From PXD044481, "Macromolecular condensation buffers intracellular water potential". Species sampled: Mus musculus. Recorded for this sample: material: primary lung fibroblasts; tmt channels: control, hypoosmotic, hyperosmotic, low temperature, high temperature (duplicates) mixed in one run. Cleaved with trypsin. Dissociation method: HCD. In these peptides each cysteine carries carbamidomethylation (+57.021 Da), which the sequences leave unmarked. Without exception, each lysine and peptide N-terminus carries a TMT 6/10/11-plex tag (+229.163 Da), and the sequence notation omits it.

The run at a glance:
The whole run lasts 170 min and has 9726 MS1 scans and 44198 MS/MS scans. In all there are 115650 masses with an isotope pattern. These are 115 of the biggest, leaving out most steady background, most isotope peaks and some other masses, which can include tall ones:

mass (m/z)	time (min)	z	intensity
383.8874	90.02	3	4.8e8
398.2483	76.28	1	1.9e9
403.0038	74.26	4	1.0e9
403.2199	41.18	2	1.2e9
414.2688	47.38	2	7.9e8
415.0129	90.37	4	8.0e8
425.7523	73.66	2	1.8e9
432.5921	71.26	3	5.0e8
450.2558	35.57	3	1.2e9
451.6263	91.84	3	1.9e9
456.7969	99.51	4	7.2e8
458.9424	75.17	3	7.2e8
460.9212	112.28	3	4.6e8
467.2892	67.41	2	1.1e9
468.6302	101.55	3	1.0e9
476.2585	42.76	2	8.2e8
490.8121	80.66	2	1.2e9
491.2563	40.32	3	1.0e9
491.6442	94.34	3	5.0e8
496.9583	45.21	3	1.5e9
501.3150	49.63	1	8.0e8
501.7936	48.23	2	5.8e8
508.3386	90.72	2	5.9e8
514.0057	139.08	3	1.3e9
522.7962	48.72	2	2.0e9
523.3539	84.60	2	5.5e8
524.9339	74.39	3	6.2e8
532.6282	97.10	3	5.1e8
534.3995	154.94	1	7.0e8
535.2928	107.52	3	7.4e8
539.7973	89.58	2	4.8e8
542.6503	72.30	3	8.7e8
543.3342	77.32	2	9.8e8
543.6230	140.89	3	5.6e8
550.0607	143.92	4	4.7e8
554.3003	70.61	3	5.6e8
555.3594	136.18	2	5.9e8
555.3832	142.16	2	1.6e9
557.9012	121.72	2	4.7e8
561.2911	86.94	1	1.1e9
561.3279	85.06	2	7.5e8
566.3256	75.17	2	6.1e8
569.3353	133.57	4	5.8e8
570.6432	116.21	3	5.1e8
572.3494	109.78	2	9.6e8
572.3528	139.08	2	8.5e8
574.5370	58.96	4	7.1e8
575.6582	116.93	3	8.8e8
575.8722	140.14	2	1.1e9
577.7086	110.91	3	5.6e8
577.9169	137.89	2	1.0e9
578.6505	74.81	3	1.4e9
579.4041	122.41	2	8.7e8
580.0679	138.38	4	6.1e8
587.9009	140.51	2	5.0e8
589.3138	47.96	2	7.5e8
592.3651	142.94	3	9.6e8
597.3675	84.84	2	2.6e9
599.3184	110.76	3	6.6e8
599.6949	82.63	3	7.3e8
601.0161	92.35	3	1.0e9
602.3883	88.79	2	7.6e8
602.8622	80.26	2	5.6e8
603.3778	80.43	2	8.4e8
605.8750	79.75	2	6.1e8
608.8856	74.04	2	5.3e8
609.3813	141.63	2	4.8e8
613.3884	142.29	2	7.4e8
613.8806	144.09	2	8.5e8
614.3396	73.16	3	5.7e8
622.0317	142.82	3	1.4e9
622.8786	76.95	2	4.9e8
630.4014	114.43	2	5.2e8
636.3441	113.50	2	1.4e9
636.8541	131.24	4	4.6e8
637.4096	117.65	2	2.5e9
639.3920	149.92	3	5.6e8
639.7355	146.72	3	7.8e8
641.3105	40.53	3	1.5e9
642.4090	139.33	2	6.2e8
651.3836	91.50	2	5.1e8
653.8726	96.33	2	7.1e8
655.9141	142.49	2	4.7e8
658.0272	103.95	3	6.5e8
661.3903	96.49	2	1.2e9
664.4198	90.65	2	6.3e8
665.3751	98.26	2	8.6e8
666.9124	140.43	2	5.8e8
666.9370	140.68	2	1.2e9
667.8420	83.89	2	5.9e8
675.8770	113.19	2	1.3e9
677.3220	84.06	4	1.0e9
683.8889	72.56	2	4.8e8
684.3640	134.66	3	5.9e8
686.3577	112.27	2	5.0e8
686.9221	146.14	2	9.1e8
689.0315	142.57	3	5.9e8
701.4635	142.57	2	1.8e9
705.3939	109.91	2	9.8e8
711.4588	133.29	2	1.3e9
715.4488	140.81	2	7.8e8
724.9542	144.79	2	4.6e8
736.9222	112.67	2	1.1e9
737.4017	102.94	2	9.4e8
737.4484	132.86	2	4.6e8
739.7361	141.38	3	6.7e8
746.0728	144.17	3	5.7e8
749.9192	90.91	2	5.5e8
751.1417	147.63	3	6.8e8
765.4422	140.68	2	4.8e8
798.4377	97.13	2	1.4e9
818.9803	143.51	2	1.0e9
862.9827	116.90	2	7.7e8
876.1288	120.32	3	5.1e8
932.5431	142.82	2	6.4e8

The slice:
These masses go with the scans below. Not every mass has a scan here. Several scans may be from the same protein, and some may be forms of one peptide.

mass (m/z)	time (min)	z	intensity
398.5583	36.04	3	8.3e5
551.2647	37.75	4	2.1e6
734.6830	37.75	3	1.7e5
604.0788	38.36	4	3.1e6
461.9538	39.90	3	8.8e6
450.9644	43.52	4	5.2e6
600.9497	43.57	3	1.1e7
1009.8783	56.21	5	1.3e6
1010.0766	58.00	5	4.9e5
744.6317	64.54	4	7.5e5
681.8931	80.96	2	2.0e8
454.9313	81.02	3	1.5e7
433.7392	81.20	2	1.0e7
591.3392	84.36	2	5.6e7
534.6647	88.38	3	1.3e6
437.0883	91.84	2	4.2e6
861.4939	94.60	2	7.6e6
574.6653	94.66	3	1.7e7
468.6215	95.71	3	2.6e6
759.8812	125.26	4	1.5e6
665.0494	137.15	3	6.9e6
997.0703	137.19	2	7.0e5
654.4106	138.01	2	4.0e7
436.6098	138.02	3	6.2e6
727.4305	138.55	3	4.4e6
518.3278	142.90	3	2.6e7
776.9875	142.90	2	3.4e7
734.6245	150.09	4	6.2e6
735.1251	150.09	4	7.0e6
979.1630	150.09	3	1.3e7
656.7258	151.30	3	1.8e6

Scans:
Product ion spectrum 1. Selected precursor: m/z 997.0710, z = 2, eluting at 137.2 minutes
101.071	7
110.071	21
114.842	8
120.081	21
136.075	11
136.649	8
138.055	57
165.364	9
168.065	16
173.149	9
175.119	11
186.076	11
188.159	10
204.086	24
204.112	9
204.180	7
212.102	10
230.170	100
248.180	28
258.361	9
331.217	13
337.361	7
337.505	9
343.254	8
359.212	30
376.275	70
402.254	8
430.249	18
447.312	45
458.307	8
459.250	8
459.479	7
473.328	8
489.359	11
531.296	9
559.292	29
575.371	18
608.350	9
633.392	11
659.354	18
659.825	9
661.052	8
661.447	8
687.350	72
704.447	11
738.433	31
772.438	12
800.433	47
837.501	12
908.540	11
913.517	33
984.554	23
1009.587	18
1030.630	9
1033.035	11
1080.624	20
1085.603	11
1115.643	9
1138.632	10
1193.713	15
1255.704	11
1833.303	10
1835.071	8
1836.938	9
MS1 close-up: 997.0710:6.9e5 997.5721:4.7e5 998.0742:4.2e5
Match: EAEQILATAVYQAK (firm)
Assigned peaks:
y(1): 376.275
y(2): 447.312
y(3): 575.371
y(4): 738.433
y(5): 837.501
y(6): 908.540
y(7): 1009.587
y(8): 1080.624
y(9): 1193.713
b(1): 359.212
b(2): 430.249
b(3): 559.292
b(4): 687.350
b(5): 800.433
b(6): 913.517
b(7): 984.554
b(8): 1085.603
b(10): 1255.704
b(9)-H2O: 1138.632
a(1): 331.217
a(2): 402.254
a(3): 531.296
a(4): 659.354
a(5): 772.438
imm Q: 101.071
imm Y: 136.075
tag ion: 230.170

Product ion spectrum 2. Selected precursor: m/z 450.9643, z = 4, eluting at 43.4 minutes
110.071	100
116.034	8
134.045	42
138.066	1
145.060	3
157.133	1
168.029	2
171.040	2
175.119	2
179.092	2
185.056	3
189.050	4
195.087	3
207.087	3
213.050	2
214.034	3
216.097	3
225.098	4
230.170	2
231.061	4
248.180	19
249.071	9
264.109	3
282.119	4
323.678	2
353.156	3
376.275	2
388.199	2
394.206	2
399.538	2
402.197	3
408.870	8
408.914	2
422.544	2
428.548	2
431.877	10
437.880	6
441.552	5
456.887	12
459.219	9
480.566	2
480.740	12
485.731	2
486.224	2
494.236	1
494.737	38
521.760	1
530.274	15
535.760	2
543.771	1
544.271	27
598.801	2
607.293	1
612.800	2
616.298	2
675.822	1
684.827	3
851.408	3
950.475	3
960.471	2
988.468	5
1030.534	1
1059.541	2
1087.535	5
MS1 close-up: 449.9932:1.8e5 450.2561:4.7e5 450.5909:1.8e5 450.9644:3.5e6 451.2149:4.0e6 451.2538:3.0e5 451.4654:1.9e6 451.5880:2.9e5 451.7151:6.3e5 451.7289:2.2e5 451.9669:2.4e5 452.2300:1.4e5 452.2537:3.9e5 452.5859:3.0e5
Match: HGSYENAVHSGALDD (firm)
Assigned peaks:
y(1): 134.045
y(2): 249.071
b(5)^2+: 402.197
b(6)^2+: 459.219
b(7): 988.468
b(7)^2+: 494.737
b(8): 1087.535
b(8)^2+: 544.271
b(9)^2+: 612.800
b(9)^3+: 408.870
b(10)^3+: 437.880
b(11)^2+: 684.827
b(11)^3+: 456.887
b(12)^3+: 480.566
y(1)-H2O: 116.034
y(2)-H2O: 231.061
b(7)-H2O^2+: 485.731
b(7)-NH3^2+: 486.224
b(8)-NH3^2+: 535.760
b(11)-H2O^2+: 675.822
a(7): 960.471
a(8): 1059.541
int(GS): 145.060
int(HS-H2O): 207.087
int(SGA): 216.097
int(HS): 225.098
int(HSG-H2O): 264.109
int(HSG): 282.119
int(HSGA): 353.156
imm H: 110.071
tag ion: 230.170

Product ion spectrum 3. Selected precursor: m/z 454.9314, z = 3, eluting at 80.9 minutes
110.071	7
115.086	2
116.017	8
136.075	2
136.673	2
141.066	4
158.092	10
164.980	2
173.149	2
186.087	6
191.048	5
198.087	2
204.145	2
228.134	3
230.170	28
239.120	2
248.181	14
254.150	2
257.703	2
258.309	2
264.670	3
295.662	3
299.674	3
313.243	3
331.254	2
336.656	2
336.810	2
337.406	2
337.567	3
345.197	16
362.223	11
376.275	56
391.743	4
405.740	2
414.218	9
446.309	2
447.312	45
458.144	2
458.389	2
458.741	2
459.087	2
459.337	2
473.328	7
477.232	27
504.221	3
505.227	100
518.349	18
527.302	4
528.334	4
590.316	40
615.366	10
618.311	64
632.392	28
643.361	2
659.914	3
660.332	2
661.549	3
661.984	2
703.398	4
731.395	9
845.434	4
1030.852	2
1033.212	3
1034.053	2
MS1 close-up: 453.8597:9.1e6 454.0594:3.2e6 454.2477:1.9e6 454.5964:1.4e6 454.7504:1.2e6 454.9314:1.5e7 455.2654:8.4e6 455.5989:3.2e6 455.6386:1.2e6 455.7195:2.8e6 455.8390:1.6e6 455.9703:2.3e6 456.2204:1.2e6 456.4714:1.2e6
Match: DCLINAAK (firm)
Assigned peaks:
y(1): 376.275
y(2): 447.312
y(3): 518.349
y(4): 632.392
b(1): 345.197
b(2): 505.227
b(3): 618.311
b(4): 731.395
b(5): 845.434
y(4)-NH3: 615.366
a(2): 477.232
a(3): 590.316
a(4): 703.398
int(NA-CO): 158.092
int(NA): 186.087
int(IN): 228.134
tag ion: 230.170

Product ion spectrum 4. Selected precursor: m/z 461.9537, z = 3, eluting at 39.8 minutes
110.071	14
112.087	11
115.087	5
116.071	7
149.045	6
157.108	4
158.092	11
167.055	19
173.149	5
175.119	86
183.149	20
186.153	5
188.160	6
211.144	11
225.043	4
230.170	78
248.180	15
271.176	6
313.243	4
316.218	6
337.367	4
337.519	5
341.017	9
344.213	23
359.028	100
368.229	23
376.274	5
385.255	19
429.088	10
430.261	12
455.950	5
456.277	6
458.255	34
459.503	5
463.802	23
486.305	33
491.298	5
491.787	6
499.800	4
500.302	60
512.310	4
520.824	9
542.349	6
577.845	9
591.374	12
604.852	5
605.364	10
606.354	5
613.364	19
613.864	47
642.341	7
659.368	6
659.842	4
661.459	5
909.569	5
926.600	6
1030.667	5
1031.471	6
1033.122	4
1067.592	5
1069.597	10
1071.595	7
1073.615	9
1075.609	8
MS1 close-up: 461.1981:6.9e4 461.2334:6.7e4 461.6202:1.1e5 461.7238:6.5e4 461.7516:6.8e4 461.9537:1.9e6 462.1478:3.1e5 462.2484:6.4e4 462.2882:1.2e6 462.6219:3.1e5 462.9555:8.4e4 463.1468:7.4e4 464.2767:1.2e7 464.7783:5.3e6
Match: NNPSKPLR (firm)
Assigned peaks:
y(1): 175.119
y(3): 385.255
y(6): 926.600
y(6)^2+: 463.802
y(7)^2+: 520.824
b(1): 344.213
b(2): 458.255
b(4): 642.341
b(5)^2+: 500.302
y(1)-H2O: 157.108
y(1)-NH3: 158.092
y(2)-NH3: 271.176
y(3)-NH3: 368.229
y(6)-NH3: 909.569
y(7)-NH3^2+: 512.310
b(5)-H2O^2+: 491.298
b(5)-NH3^2+: 491.787
a(1): 316.218
a(2): 430.261
precursor-H2O^3+: 455.950
precursor-NH3^3+: 456.277
int(PSK): 542.349
imm R-NH3: 112.087
tag ion: 230.170

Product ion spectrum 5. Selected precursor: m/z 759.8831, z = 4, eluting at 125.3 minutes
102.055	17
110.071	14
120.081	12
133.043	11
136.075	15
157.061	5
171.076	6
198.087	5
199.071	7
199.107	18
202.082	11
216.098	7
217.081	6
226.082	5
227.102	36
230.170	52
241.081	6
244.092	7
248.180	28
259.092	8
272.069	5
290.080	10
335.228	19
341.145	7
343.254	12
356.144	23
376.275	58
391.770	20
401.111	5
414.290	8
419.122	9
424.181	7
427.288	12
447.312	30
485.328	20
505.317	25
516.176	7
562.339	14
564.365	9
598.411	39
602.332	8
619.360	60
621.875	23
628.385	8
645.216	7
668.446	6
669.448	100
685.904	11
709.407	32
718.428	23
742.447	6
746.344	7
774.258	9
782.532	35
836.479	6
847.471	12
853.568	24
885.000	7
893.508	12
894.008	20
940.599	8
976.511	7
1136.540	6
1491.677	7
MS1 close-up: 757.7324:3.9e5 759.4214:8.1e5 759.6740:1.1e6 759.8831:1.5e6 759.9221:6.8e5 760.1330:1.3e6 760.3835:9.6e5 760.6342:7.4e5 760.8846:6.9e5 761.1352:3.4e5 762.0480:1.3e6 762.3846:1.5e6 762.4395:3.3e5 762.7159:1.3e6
Match: LAALALASSENSSTPEECEEVNEK (firm)
Assigned peaks:
y(1): 376.275
y(2): 505.317
y(3): 619.360
y(4): 718.428
y(5): 847.471
y(6): 976.511
y(7): 1136.540
y(10): 1491.677
y(10)^2+: 746.344
b(1): 343.254
b(2): 414.290
b(3): 485.328
b(4): 598.411
b(5): 669.448
b(6): 782.532
b(7): 853.568
b(8): 940.599
y(3)-NH3: 602.332
int(SE-H2O): 199.071
int(TP): 199.107
int(NS): 202.082
int(EN-CO): 216.098
int(SE): 217.081
int(EN-H2O): 226.082
int(PE): 227.102
int(EE-H2O): 241.081
int(EN): 244.092
int(EE): 259.092
int(EC-H2O): 272.069
int(EC): 290.080
int(PEE): 356.144
int(EEC-H2O): 401.111
int(EEC): 419.122
int(PEEC): 516.176
int(PEECE): 645.216
int(PEECEE): 774.258
imm E: 102.055
imm C(cam): 133.043
tag ion: 230.170

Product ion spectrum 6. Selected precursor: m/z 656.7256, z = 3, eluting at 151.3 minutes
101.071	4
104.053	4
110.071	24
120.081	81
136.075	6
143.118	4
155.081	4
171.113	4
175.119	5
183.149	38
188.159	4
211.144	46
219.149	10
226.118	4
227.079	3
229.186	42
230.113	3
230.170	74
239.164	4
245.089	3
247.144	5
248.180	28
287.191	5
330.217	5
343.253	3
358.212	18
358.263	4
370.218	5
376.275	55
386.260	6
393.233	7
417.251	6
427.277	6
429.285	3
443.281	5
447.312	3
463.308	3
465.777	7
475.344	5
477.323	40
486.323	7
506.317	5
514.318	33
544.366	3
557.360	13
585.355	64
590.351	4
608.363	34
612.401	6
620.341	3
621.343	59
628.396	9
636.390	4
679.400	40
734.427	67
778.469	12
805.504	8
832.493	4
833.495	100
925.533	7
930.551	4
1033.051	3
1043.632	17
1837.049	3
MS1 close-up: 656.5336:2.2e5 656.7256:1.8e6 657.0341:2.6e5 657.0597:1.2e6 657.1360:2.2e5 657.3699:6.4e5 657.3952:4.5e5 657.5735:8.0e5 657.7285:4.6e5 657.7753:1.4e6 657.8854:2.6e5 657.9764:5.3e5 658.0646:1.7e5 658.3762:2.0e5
Match: YIDLVPLFVAMTK (firm)
Assigned peaks:
y(1): 376.275
y(2): 477.323
y(2)^2+: 239.164
y(3): 608.363
y(4): 679.400
y(5): 778.469
y(6): 925.533
b(1): 393.233
b(2): 506.317
b(3): 621.343
b(4): 734.427
b(5): 833.495
b(6): 930.551
b(7): 1043.632
y(1)-H2O: 358.263
y(3)-H2O: 590.351
a(5): 805.504
int(VA-CO): 143.118
int(VA): 171.113
int(PL-CO): 183.149
int(PL): 211.144
int(FV-CO): 219.149
int(FV): 247.144
int(PLF): 358.212
imm M: 104.053
imm F: 120.081
imm Y: 136.075
tag ion: 230.170

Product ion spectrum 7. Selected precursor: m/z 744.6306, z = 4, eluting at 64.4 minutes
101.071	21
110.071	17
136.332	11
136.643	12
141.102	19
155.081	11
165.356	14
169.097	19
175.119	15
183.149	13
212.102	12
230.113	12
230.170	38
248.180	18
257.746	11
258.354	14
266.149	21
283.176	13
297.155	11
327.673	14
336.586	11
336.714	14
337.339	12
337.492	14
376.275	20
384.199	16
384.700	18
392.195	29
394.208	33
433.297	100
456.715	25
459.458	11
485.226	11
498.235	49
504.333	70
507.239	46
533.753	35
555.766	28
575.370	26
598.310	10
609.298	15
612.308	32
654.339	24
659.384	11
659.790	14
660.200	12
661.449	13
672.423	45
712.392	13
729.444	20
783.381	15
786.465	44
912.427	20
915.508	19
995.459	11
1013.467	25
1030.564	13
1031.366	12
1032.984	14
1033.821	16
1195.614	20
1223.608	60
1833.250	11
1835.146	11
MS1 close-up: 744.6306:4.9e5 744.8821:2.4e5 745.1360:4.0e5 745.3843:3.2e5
Match: TEGHEETPLPPAQSQTQEGGPAAGK (firm)
Assigned peaks:
y(1): 376.275
y(2): 433.297
y(3): 504.333
y(4): 575.370
y(5): 672.423
y(5)^2+: 336.714
y(6): 729.444
y(7): 786.465
y(8): 915.508
b(4): 654.339
b(4)^2+: 327.673
b(5): 783.381
b(5)^2+: 392.195
b(6): 912.427
b(6)^2+: 456.715
b(7): 1013.467
b(7)^2+: 507.239
b(8)^2+: 555.766
b(9): 1223.608
b(9)^2+: 612.308
b(7)-H2O: 995.459
b(7)-H2O^2+: 498.235
a(9): 1195.614
int(PA-CO): 141.102
int(GP): 155.081
int(PA): 169.097
int(GGP): 212.102
int(QT): 230.113
int(PPA): 266.149
int(PAQ): 297.155
int(PPAQ): 394.208
int(PPAQSQ): 609.298
imm Q: 101.071
imm H: 110.071
tag ion: 230.170

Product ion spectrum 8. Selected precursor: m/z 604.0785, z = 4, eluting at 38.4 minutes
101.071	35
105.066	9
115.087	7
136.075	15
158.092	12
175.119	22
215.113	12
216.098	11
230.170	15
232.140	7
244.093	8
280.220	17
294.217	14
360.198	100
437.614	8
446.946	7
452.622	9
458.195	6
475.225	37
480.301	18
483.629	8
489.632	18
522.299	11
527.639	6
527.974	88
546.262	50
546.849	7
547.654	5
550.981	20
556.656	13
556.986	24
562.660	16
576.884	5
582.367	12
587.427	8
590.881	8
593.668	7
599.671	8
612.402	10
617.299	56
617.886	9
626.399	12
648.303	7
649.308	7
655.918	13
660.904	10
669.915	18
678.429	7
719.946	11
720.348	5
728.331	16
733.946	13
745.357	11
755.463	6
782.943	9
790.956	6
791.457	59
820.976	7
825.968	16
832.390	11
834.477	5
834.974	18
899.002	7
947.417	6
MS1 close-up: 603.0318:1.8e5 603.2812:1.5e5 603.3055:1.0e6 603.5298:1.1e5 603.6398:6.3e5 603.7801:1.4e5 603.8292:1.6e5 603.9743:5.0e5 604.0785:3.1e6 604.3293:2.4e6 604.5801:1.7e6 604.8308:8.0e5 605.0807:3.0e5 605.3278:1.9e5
Match: KPTRPAAASQDSQAADGAGR (firm)
Assigned peaks:
y(1): 175.119
y(2): 232.140
y(4): 360.198
y(5): 475.225
y(6): 546.262
y(7): 617.299
y(8): 745.357
y(9): 832.390
y(10): 947.417
b(1): 587.427
b(1)^2+: 294.217
b(7)^2+: 590.881
b(8)^2+: 626.399
b(9)^2+: 669.915
b(9)^3+: 446.946
b(10)^2+: 733.946
b(10)^3+: 489.632
b(11)^2+: 791.457
b(11)^3+: 527.974
b(12)^2+: 834.974
b(12)^3+: 556.986
b(13)^2+: 899.002
b(13)^3+: 599.671
y(1)-NH3: 158.092
y(2)-NH3: 215.113
y(5)-NH3: 458.195
y(8)-NH3: 728.331
b(6)-NH3^2+: 546.849
b(7)-NH3^2+: 582.367
b(8)-NH3^2+: 617.886
b(9)-H2O^2+: 660.904
b(11)-NH3^2+: 782.943
b(12)-H2O^2+: 825.968
int(SQ): 216.098
int(QD): 244.093
imm Q: 101.071
tag ion: 230.170

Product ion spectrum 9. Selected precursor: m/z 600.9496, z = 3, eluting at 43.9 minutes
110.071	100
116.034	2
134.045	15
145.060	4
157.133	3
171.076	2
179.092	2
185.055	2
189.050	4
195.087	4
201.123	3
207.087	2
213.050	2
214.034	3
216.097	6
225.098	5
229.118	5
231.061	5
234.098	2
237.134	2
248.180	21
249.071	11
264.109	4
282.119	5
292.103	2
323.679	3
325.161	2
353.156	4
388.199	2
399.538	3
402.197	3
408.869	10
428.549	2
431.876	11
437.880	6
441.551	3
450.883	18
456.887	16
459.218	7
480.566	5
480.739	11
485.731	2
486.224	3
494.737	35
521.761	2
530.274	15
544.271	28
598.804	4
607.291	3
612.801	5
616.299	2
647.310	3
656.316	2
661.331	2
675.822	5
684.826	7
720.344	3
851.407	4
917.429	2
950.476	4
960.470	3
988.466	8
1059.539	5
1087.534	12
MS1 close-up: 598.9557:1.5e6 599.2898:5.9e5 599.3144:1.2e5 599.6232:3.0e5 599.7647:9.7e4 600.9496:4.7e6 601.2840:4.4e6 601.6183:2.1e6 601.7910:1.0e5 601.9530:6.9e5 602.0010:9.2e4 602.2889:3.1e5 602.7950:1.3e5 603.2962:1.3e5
The same neutral mass as scan 2, in a different charge state and at about the same time. The peaks in common include scan 2's b(7), b(7)^2+, b(8), b(8)^2+, b(9)^2+, b(11)^2+, y(1) and y(2).
Match: HGSYENAVHSGALDD (firm)
Assigned peaks:
y(1): 134.045
y(2): 249.071
b(5)^2+: 402.197
b(6): 917.429
b(6)^2+: 459.218
b(7): 988.466
b(7)^2+: 494.737
b(8): 1087.534
b(8)^2+: 544.271
b(9)^2+: 612.801
b(10)^2+: 656.316
b(11)^2+: 684.826
b(12)^2+: 720.344
y(1)-H2O: 116.034
y(2)-H2O: 231.061
b(7)-H2O^2+: 485.731
b(7)-NH3^2+: 486.224
b(10)-H2O^2+: 647.310
b(11)-H2O^2+: 675.822
a(7): 960.470
a(8): 1059.539
int(GS): 145.060
int(LD-CO): 201.123
int(HS-H2O): 207.087
int(SGA): 216.097
int(HS): 225.098
int(LD): 229.118
int(VH): 237.134
int(HSG-H2O): 264.109
int(HSG): 282.119
int(HSGA): 353.156
imm H: 110.071

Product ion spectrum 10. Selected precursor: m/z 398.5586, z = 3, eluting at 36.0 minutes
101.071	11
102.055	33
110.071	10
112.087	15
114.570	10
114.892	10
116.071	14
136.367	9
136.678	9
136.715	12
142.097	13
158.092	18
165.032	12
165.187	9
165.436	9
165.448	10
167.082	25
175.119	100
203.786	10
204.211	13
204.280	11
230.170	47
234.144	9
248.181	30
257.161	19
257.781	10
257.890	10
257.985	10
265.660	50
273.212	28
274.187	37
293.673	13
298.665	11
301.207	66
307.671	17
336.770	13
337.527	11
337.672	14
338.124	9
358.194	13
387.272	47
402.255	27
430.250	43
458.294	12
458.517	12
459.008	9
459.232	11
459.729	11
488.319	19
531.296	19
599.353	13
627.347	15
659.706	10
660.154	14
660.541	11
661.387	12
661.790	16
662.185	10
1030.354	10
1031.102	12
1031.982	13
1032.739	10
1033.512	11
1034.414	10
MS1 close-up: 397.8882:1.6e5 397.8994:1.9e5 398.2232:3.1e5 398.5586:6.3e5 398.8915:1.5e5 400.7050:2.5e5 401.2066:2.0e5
Match: unassigned

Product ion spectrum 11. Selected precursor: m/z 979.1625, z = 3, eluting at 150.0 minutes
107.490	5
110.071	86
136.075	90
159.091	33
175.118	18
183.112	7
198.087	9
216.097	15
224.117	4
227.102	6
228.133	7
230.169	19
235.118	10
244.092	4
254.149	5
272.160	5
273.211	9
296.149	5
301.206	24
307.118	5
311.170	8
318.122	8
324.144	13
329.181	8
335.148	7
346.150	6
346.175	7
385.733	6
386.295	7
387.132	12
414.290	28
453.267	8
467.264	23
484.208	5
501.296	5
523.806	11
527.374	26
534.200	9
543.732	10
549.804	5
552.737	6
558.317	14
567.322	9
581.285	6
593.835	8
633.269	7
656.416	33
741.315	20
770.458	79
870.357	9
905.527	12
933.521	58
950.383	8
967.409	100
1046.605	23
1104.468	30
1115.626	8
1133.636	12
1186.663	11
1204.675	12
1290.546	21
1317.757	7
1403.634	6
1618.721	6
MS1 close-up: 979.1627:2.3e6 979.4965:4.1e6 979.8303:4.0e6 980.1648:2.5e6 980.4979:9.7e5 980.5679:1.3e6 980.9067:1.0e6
Match: AILENYISALNTLWHPECFVCR (firm)
Assigned peaks:
y(1): 175.118
y(2): 335.148
y(4): 581.285
y(5): 741.315
y(6): 870.357
y(7): 967.409
y(7)^2+: 484.208
y(8): 1104.468
y(8)^2+: 552.737
y(9): 1290.546
y(10): 1403.634
y(12): 1618.721
b(1): 301.206
b(2): 414.290
b(3): 527.374
b(4): 656.416
b(5): 770.458
b(6): 933.521
b(7): 1046.605
b(8): 1133.636
b(9): 1204.675
b(10): 1317.757
y(2)-NH3: 318.122
y(7)-NH3: 950.383
y(8)-H2O^2+: 543.732
b(8)-H2O: 1115.626
b(9)-H2O: 1186.663
a(1): 273.211
a(2): 386.295
a(6): 905.527
int(NT-H2O): 198.087
int(NT): 216.097
int(PE): 227.102
int(LN): 228.133
int(HP): 235.118
int(EN): 244.092
int(ISA-H2O): 254.149
int(ISA): 272.160
int(WH-CO): 296.149
int(LNT-H2O): 311.170
int(WH): 324.144
int(LNT): 329.181
int(PEC): 387.132
int(PECF): 534.200
int(PECFV): 633.269
imm H: 110.071
imm Y: 136.075
imm W: 159.091
tag ion: 230.169

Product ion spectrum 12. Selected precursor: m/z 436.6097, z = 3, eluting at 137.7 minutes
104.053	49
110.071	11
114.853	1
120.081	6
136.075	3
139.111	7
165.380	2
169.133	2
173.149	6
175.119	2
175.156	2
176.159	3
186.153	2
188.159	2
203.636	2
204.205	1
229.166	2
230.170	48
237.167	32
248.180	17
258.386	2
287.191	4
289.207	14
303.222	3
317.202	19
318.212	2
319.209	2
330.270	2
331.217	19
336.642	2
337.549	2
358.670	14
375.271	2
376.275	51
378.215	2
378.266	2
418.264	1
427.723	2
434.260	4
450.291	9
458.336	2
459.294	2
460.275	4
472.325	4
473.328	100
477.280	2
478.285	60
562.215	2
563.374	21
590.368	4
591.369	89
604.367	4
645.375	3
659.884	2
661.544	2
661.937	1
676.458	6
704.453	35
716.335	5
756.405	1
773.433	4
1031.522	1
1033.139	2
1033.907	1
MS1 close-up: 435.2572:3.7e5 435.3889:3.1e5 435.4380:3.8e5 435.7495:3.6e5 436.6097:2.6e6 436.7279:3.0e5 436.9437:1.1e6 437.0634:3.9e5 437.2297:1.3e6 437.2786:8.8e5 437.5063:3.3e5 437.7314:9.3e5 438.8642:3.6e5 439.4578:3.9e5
Match: TFLLMPK (firm)
Assigned peaks:
y(1): 376.275
y(2): 473.328
y(2)^2+: 237.167
y(3): 604.367
b(1): 331.217
b(2): 478.285
b(3): 591.369
b(4): 704.453
b(2)-H2O: 460.275
a(1): 303.222
a(2): 450.291
a(3): 563.374
a(4): 676.458
imm M: 104.053
imm F: 120.081
tag ion: 230.170

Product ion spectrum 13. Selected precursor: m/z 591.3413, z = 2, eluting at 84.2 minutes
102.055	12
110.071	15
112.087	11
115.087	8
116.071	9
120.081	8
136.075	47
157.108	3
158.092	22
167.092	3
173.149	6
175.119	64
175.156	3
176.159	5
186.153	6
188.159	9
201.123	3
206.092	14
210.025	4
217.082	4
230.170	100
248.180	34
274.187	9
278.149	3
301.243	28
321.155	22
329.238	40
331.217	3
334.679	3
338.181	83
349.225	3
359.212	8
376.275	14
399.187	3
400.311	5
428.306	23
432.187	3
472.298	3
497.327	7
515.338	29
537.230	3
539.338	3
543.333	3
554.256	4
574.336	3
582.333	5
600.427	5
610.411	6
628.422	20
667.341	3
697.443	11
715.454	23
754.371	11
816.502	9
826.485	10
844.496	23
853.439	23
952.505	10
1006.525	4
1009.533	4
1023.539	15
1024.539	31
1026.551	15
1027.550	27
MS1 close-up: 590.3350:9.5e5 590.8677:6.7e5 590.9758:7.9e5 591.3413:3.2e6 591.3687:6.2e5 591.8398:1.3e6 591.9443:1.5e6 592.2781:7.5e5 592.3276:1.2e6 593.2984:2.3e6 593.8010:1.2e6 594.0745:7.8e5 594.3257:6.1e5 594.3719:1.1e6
Match: VVSLSEYR (firm)
Assigned peaks:
y(1): 175.119
y(2): 338.181
y(4): 554.256
y(5): 667.341
y(6): 754.371
y(7): 853.439
b(1): 329.238
b(2): 428.306
b(3): 515.338
b(4): 628.422
b(5): 715.454
b(6): 844.496
y(1)-H2O: 157.108
y(1)-NH3: 158.092
y(2)-NH3: 321.155
y(4)-NH3: 537.230
b(3)-H2O: 497.327
b(4)-H2O: 610.411
b(5)-H2O: 697.443
b(6)-H2O: 826.485
a(1): 301.243
a(2): 400.311
a(4): 600.427
a(6): 816.502
precursor-H2O^2+: 582.333
int(SL): 201.123
int(SE): 217.082
imm E: 102.055
imm R-NH3: 112.087
imm Y: 136.075
tag ion: 230.170

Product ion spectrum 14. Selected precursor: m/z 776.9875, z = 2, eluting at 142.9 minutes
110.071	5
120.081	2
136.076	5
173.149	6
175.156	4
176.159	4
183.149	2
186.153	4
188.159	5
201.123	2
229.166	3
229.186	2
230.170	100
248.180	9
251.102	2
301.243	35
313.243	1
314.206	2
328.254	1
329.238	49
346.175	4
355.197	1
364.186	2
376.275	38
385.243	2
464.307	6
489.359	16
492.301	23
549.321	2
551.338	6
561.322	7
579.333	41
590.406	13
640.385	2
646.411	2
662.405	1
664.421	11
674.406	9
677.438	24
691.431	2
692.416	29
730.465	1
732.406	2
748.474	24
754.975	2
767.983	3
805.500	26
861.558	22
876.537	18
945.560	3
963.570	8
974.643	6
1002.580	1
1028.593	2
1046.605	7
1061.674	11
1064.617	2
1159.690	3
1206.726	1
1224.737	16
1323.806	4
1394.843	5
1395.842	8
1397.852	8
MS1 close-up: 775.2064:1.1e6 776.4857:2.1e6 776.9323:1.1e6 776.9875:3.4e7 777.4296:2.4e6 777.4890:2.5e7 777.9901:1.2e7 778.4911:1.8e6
Match: VYSILASTLK (firm)
Assigned peaks:
y(1): 376.275
y(2): 489.359
y(3): 590.406
y(4): 677.438
y(5): 748.474
y(6): 861.558
y(7): 974.643
y(8): 1061.674
y(9): 1224.737
b(1): 329.238
b(2): 492.301
b(3): 579.333
b(4): 692.416
b(5): 805.500
b(6): 876.537
b(7): 963.570
b(8): 1064.617
y(5)-H2O: 730.465
y(9)-H2O: 1206.726
b(3)-H2O: 561.322
b(4)-H2O: 674.406
b(7)-H2O: 945.560
b(8)-H2O: 1046.605
b(9)-H2O: 1159.690
a(1): 301.243
a(2): 464.307
a(3): 551.338
a(4): 664.421
precursor-H2O^2+: 767.983
int(SI): 201.123
int(YS): 251.102
int(SIL): 314.206
int(YSI-H2O): 346.175
int(YSI): 364.186
int(SILA): 385.243
imm Y: 136.076
tag ion: 230.170

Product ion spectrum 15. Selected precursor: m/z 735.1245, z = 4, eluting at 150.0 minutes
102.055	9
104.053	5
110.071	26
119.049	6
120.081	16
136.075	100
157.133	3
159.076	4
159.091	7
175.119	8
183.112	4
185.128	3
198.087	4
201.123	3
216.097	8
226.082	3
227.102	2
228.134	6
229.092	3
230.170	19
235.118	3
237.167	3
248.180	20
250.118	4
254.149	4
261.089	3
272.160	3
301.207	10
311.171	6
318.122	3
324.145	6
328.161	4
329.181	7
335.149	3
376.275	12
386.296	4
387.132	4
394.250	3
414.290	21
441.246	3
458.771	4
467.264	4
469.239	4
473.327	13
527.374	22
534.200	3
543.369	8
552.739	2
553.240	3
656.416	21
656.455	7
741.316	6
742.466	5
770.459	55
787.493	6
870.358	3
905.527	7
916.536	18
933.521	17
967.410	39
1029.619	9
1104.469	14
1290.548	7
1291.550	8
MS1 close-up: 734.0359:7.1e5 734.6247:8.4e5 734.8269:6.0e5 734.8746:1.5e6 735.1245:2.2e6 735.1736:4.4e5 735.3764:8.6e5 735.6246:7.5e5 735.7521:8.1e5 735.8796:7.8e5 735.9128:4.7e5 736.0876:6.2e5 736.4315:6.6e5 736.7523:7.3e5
Match: AILENYISALNTLWHPECFVCR at M+2 (good)
Assigned peaks:
y(1): 175.119
y(2): 335.149
y(5): 741.316
y(6): 870.358
y(7): 967.410
y(8): 1104.469
y(8)^2+: 552.739
y(9): 1290.548
b(1): 301.207
b(2): 414.290
b(3): 527.374
b(4): 656.416
b(5): 770.459
b(6): 933.521
y(2)-NH3: 318.122
a(2): 386.296
a(5): 742.466
a(6): 905.527
int(AL-CO): 157.133
int(SA): 159.076
int(IS-H2O): 183.112
int(AL): 185.128
int(NT-H2O): 198.087
int(IS): 201.123
int(NT): 216.097
int(PE): 227.102
int(LN): 228.134
int(HP): 235.118
int(ISA-H2O): 254.149
int(ISA): 272.160
int(LNT-H2O): 311.171
int(WH): 324.145
int(LNT): 329.181
int(PEC): 387.132
int(PECF): 534.200
imm E: 102.055
imm H: 110.071
imm F: 120.081
imm Y: 136.075
imm W: 159.091
tag ion: 230.170
y(8)^2+ M+1: 553.240
y(9) M+1: 1291.550

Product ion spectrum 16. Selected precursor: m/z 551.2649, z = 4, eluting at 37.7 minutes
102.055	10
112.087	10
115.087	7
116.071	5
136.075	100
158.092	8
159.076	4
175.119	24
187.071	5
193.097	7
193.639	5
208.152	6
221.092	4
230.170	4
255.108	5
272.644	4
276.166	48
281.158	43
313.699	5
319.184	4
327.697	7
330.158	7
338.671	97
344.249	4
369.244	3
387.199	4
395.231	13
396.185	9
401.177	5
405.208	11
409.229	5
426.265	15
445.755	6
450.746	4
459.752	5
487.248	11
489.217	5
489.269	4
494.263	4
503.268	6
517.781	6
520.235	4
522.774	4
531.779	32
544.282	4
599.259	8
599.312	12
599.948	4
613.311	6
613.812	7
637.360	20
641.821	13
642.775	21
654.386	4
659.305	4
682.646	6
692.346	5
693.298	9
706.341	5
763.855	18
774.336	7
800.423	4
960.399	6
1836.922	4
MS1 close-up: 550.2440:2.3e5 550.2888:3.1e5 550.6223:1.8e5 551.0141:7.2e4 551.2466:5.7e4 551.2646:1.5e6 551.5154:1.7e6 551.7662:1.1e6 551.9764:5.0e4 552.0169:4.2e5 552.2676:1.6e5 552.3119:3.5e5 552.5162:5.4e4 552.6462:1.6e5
Match: RGPNYTSGYGEDDRETR (firm)
Assigned peaks:
y(1): 175.119
y(2): 276.166
y(3): 405.208
y(4)^2+: 281.158
y(5)^2+: 338.671
y(6)^2+: 396.185
y(8)^2+: 489.217
y(10)^2+: 599.259
y(11)^2+: 642.775
y(12)^2+: 693.298
b(1)^2+: 193.639
b(4): 654.386
b(4)^2+: 327.697
b(5)^2+: 409.229
b(6)^2+: 459.752
b(7)^2+: 503.268
b(8)^2+: 531.779
b(9)^2+: 613.311
b(10)^2+: 641.821
b(11)^2+: 706.341
b(12)^2+: 763.855
b(14)^3+: 599.948
y(1)-NH3: 158.092
y(3)-H2O: 387.199
y(4)-NH3: 544.282
y(4)-NH3^2+: 272.644
y(5)-NH3: 659.305
y(5)-NH3^2+: 330.158
y(6)-NH3: 774.336
y(8)-NH3: 960.399
b(2)-NH3: 426.265
b(4)-NH3: 637.360
b(4)-NH3^2+: 319.184
b(5)-NH3: 800.423
b(6)-H2O^2+: 450.746
b(7)-H2O^2+: 494.263
b(8)-H2O^2+: 522.774
int(GE-CO): 159.076
int(GE): 187.071
int(GY-CO): 193.097
int(GY): 221.092
int(DRE): 401.177
imm E: 102.055
imm R-NH3: 112.087
imm Y: 136.075
tag ion: 230.170
b(9)^2+ M+1: 613.812

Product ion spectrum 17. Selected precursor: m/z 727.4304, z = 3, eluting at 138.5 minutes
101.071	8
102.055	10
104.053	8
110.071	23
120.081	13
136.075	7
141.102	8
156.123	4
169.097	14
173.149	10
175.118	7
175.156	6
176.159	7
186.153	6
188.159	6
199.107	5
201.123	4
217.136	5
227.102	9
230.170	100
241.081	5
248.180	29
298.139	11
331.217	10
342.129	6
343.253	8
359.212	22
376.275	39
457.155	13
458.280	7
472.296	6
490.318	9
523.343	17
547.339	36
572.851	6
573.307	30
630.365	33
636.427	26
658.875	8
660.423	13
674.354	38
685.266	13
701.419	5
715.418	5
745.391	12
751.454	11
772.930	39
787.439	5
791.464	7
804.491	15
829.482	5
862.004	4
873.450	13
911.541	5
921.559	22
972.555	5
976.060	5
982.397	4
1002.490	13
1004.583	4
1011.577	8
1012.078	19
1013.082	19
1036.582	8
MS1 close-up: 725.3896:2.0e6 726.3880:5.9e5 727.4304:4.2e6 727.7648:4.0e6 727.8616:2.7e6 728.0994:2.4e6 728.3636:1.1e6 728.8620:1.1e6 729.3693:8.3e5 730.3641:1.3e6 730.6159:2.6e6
Match: EVDTLKDGIDIFK (firm)
Assigned peaks:
y(1): 376.275
y(2): 523.343
y(3): 636.427
y(4): 751.454
y(6): 921.559
y(7): 1036.582
y(10)^2+: 804.491
y(11)^2+: 862.004
y(12)^2+: 911.541
b(1): 359.212
b(2): 458.280
b(3): 573.307
b(4): 674.354
b(5): 787.439
b(6)^2+: 572.851
b(7)^2+: 630.365
b(8)^2+: 658.875
b(9)^2+: 715.418
b(10)^2+: 772.930
a(1): 331.217
imm E: 102.055
imm F: 120.081
tag ion: 230.170

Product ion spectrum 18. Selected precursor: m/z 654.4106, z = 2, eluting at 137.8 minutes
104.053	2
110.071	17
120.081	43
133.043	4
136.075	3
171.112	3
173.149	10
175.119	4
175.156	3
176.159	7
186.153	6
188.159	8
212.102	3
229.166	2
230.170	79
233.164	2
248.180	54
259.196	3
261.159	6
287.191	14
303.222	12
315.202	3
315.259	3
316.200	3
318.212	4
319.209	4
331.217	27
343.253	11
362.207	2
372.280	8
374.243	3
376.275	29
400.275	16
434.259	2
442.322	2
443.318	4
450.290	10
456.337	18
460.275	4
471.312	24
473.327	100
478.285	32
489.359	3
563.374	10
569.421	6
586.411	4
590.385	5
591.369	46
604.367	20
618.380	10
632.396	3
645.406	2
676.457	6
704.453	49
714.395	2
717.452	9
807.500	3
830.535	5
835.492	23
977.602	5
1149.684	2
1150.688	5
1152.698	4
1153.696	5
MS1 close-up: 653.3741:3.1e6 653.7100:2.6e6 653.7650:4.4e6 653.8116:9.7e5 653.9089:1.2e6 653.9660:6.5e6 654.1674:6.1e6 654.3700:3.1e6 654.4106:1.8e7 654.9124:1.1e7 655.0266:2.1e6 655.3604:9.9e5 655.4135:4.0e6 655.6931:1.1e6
The same neutral mass as scan 12, in a different charge state and at about the same time. Recurring here: scan 12's b(1), b(2), b(3), b(4), y(1), y(2) and y(3).
Match: TFLLMPK (firm)
Assigned peaks:
y(1): 376.275
y(2): 473.327
y(3): 604.367
y(4): 717.452
y(5): 830.535
y(6): 977.602
b(1): 331.217
b(2): 478.285
b(3): 591.369
b(4): 704.453
b(5): 835.492
b(2)-H2O: 460.275
a(1): 303.222
a(2): 450.290
a(3): 563.374
a(4): 676.457
a(5): 807.500
precursor-H2O^2+: 645.406
int(FL-CO): 233.164
int(FL): 261.159
int(FLL): 374.243
imm M: 104.053
imm F: 120.081
tag ion: 230.170

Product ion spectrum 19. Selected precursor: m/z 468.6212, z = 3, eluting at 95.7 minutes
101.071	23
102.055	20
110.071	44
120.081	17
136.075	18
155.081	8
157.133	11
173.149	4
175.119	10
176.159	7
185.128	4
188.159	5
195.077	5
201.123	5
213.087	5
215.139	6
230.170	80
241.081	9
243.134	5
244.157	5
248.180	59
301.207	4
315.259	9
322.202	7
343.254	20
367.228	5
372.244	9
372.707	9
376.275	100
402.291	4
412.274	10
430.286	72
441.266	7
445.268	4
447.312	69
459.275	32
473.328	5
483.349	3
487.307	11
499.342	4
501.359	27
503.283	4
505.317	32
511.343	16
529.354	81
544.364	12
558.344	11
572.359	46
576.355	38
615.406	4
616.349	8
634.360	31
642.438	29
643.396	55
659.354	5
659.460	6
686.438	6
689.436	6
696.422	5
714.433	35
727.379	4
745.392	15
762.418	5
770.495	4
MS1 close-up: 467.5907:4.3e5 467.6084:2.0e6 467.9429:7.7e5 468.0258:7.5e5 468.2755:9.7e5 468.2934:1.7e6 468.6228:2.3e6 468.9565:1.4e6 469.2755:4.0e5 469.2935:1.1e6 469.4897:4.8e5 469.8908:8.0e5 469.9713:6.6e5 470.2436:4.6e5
Match: LSVLQEEK (tentative); alternatively ISVLQEEK (speculative)
I/L variants: identical fragment masses.
Assigned peaks (top candidate):
y(1): 376.275
y(2): 505.317
y(3): 634.360
y(4): 762.418
b(1): 343.254
b(2): 430.286
b(3): 529.354
b(4): 642.438
b(5): 770.495
y(2)-H2O: 487.307
y(2)-H2O^2+: 244.157
y(3)-H2O: 616.349
y(4)-NH3: 745.392
y(4)-H2O^2+: 372.707
b(2)-H2O: 412.274
b(3)-H2O: 511.343
a(1): 315.259
a(2): 402.291
a(3): 501.359
imm Q: 101.071
imm E: 102.055
tag ion: 230.170

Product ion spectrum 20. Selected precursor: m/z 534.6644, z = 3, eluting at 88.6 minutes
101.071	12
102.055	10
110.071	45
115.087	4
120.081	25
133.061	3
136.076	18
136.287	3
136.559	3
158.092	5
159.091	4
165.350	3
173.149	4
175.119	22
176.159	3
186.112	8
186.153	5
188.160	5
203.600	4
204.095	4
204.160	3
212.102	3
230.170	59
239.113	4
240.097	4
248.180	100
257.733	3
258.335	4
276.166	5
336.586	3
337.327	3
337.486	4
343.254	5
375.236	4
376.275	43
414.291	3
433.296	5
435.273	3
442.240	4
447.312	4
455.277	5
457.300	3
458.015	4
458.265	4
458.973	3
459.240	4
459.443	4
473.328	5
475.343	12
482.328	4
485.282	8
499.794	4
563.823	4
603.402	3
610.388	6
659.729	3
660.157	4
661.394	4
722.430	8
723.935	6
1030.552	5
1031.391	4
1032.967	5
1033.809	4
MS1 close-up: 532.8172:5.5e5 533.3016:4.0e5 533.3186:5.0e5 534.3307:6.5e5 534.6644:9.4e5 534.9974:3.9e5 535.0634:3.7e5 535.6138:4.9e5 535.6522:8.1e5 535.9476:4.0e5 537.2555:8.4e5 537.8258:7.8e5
Match: LRQLEEQVK at M+1 (fair)
Assigned peaks:
y(1): 376.275
y(2): 475.343
y(3): 603.402
b(1): 343.254
b(5)^2+: 435.273
b(6)^2+: 499.794
b(7)^2+: 563.823
b(2)-NH3: 482.328
b(3)-NH3: 610.388
imm Q: 101.071
imm E: 102.055
tag ion: 230.170

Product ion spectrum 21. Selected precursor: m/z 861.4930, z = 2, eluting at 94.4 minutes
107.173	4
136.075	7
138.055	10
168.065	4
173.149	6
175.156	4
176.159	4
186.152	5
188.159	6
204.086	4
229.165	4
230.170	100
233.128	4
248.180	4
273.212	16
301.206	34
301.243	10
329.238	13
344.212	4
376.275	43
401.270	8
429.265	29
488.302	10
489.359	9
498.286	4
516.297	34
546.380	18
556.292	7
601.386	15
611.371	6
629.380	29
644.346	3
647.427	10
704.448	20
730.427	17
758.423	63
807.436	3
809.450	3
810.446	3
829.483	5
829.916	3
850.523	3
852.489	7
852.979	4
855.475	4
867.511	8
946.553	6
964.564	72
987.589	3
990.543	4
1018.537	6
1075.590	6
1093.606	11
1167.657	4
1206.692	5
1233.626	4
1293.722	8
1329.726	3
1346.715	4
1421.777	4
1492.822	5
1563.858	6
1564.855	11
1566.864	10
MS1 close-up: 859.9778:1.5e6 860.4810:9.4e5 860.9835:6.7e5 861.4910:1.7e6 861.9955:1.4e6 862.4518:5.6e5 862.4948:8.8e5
Match: AQSLEPYGTGLK (firm)
Assigned peaks:
y(1): 376.275
y(2): 489.359
y(3): 546.380
y(4): 647.427
y(5): 704.448
y(6): 867.511
y(7): 964.564
y(8): 1093.606
y(9): 1206.692
y(10): 1293.722
y(11): 1421.777
b(1): 301.206
b(2): 429.265
b(3): 516.297
b(4): 629.380
b(5): 758.423
b(6): 855.475
b(7): 1018.537
b(10): 1233.626
b(11): 1346.715
y(7)-H2O: 946.553
y(8)-H2O: 1075.590
b(3)-H2O: 498.286
b(4)-H2O: 611.371
a(1): 273.212
a(2): 401.270
a(3): 488.302
a(4): 601.386
a(5): 730.427
a(7): 990.543
precursor-H2O^2+: 852.489
precursor-NH3^2+: 852.979
imm Y: 136.075
tag ion: 230.170

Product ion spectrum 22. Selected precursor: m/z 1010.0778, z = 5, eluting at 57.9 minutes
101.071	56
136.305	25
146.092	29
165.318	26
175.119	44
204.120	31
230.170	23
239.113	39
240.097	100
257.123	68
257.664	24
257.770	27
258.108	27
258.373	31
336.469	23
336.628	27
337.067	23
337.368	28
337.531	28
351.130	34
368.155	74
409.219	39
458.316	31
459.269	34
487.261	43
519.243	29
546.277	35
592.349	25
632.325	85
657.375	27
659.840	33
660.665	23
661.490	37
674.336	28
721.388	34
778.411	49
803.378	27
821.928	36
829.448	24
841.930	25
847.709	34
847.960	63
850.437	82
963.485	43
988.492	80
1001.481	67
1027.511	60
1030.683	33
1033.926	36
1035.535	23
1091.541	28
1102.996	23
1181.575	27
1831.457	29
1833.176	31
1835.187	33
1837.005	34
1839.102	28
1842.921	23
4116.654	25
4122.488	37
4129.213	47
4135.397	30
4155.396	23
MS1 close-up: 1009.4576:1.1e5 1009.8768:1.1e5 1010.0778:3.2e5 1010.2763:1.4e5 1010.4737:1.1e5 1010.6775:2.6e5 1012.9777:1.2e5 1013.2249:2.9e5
Match: ECLPPKEENSGPEQQQQQEQQQQQQQQQEQHEQHSFR at M+2 (fair)
Assigned peaks:
y(1): 175.119
y(3): 409.219
y(4): 546.277
y(5): 674.336
y(6): 803.378
b(2): 519.243
b(3): 632.325
b(6)^2+: 592.349
b(8)^2+: 721.388
b(9)^2+: 778.411
b(10)^2+: 821.928
b(11)^2+: 850.437
b(13)^2+: 963.485
b(14)^2+: 1027.511
b(15)^2+: 1091.541
y(17)-NH3^2+: 1102.996
b(11)-NH3^2+: 841.930
imm Q: 101.071
tag ion: 230.170

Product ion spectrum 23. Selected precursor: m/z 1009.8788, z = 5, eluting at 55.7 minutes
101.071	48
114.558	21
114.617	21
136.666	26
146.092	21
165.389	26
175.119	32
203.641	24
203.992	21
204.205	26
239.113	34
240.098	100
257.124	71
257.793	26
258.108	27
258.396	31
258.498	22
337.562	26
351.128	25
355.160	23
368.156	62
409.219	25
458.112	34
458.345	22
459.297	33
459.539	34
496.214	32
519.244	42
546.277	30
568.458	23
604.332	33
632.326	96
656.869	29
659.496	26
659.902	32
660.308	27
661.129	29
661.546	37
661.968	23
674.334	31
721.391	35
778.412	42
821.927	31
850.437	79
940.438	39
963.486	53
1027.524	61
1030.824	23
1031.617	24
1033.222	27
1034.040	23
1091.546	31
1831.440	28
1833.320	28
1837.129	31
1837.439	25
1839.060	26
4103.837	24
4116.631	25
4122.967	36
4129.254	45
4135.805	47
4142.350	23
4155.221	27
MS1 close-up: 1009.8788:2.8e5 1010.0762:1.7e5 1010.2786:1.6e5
Match: ECLPPKEENSGPEQQQQQEQQQQQQQQQEQHEQHSFR at M+1 (fair)
Assigned peaks:
y(1): 175.119
y(3): 409.219
y(4): 546.277
y(5): 674.334
y(7): 940.438
b(2): 519.244
b(3): 632.326
b(7)^2+: 656.869
b(8)^2+: 721.391
b(9)^2+: 778.412
b(10)^2+: 821.927
b(11)^2+: 850.437
b(13)^2+: 963.486
b(14)^2+: 1027.524
b(15)^2+: 1091.546
a(3): 604.332
int(PEQ): 355.160
imm Q: 101.071

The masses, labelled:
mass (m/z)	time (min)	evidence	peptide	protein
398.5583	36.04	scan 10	no label	-
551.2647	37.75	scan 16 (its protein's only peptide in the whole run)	RGPNYTSGYGEDDRETR	Fxr1 (rests on one peptide)
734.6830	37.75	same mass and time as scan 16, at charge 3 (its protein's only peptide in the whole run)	RGPNYTSGYGEDDRETR	Fxr1 (rests on one peptide)
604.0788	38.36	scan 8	KPTRPAAASQDSQAADGAGR	Kank2
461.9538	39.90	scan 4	NNPSKPLR	Wdr1
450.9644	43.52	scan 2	HGSYENAVHSGALDD	Tcp1
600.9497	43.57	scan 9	HGSYENAVHSGALDD	Tcp1
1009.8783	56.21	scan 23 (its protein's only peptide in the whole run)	ECLPPKEENSGPEQQQQQEQQQQQQQQQEQHEQHSFR at M+1 (uncertain)	Slc43a3, if the peptide is right (rests on one peptide)
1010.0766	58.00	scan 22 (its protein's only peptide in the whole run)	ECLPPKEENSGPEQQQQQEQQQQQQQQQEQHEQHSFR at M+2 (uncertain)	Slc43a3, if the peptide is right (rests on one peptide)
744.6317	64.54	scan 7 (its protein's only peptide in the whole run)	TEGHEETPLPPAQSQTQEGGPAAGK	Map6 (rests on one peptide)
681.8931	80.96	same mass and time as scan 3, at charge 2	DCLINAAK	Tcp1
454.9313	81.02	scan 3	DCLINAAK	Tcp1
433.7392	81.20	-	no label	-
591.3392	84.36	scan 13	VVSLSEYR	Nop56
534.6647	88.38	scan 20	LRQLEEQVK at M+1 (uncertain)	Kank2, if the peptide is right
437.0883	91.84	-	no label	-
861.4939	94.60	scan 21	AQSLEPYGTGLK	Kank2
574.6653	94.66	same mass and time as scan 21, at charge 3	AQSLEPYGTGLK	Kank2
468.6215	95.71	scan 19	LSVLQEEK (I or L uncertain)	Kank2 (or a close relative)
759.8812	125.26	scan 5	LAALALASSENSSTPEECEEVNEK	Nop56
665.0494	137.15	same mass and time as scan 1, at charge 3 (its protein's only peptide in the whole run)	EAEQILATAVYQAK	Med4 (rests on one peptide)
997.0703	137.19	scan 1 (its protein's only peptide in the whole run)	EAEQILATAVYQAK	Med4 (rests on one peptide)
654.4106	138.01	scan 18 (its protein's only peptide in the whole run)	TFLLMPK	Slc43a3 (rests on one peptide)
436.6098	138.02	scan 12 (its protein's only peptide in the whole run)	TFLLMPK	Slc43a3 (rests on one peptide)
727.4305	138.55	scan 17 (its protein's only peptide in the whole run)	EVDTLKDGIDIFK	Ulbp1 (rests on one peptide)
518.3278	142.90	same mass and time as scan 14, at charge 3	VYSILASTLK	Wdr1
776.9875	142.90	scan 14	VYSILASTLK	Wdr1
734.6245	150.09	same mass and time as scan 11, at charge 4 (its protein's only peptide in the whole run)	AILENYISALNTLWHPECFVCR	Pxn (rests on one peptide)
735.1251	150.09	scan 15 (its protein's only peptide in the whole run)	AILENYISALNTLWHPECFVCR at M+2	Pxn (rests on one peptide)
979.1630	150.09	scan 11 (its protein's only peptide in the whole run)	AILENYISALNTLWHPECFVCR	Pxn (rests on one peptide)
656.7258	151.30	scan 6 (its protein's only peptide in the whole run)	YIDLVPLFVAMTK	Wdr35 (rests on one peptide)

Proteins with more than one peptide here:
- Scans 2, 3 and 9: 2 peptides of T-complex protein 1 subunit alpha (Tcp1, P11983). These scans cover residues 146-153 and 542-556 of its 556 residues.
- Scans 4 and 14: 2 peptides of WD repeat-containing protein 1 (Wdr1, O88342). These scans cover residues 307-314 and 471-480 of its 606 residues.
- Scans 5 and 13: 2 peptides of Nucleolar protein 56 (Nop56, Q9D6Z1). These scans cover residues 271-278 and 454-477 of its 580 residues.
- Scans 8, 19 and 21: 3 peptides of KN motif and ankyrin repeat domain-containing protein 2 (Kank2, Q8BX02). These scans cover residues 218-225, 356-367 and 452-471 of its 843 residues. 1 of the peptides could also come from a close relative. Scan 20 may belong here too.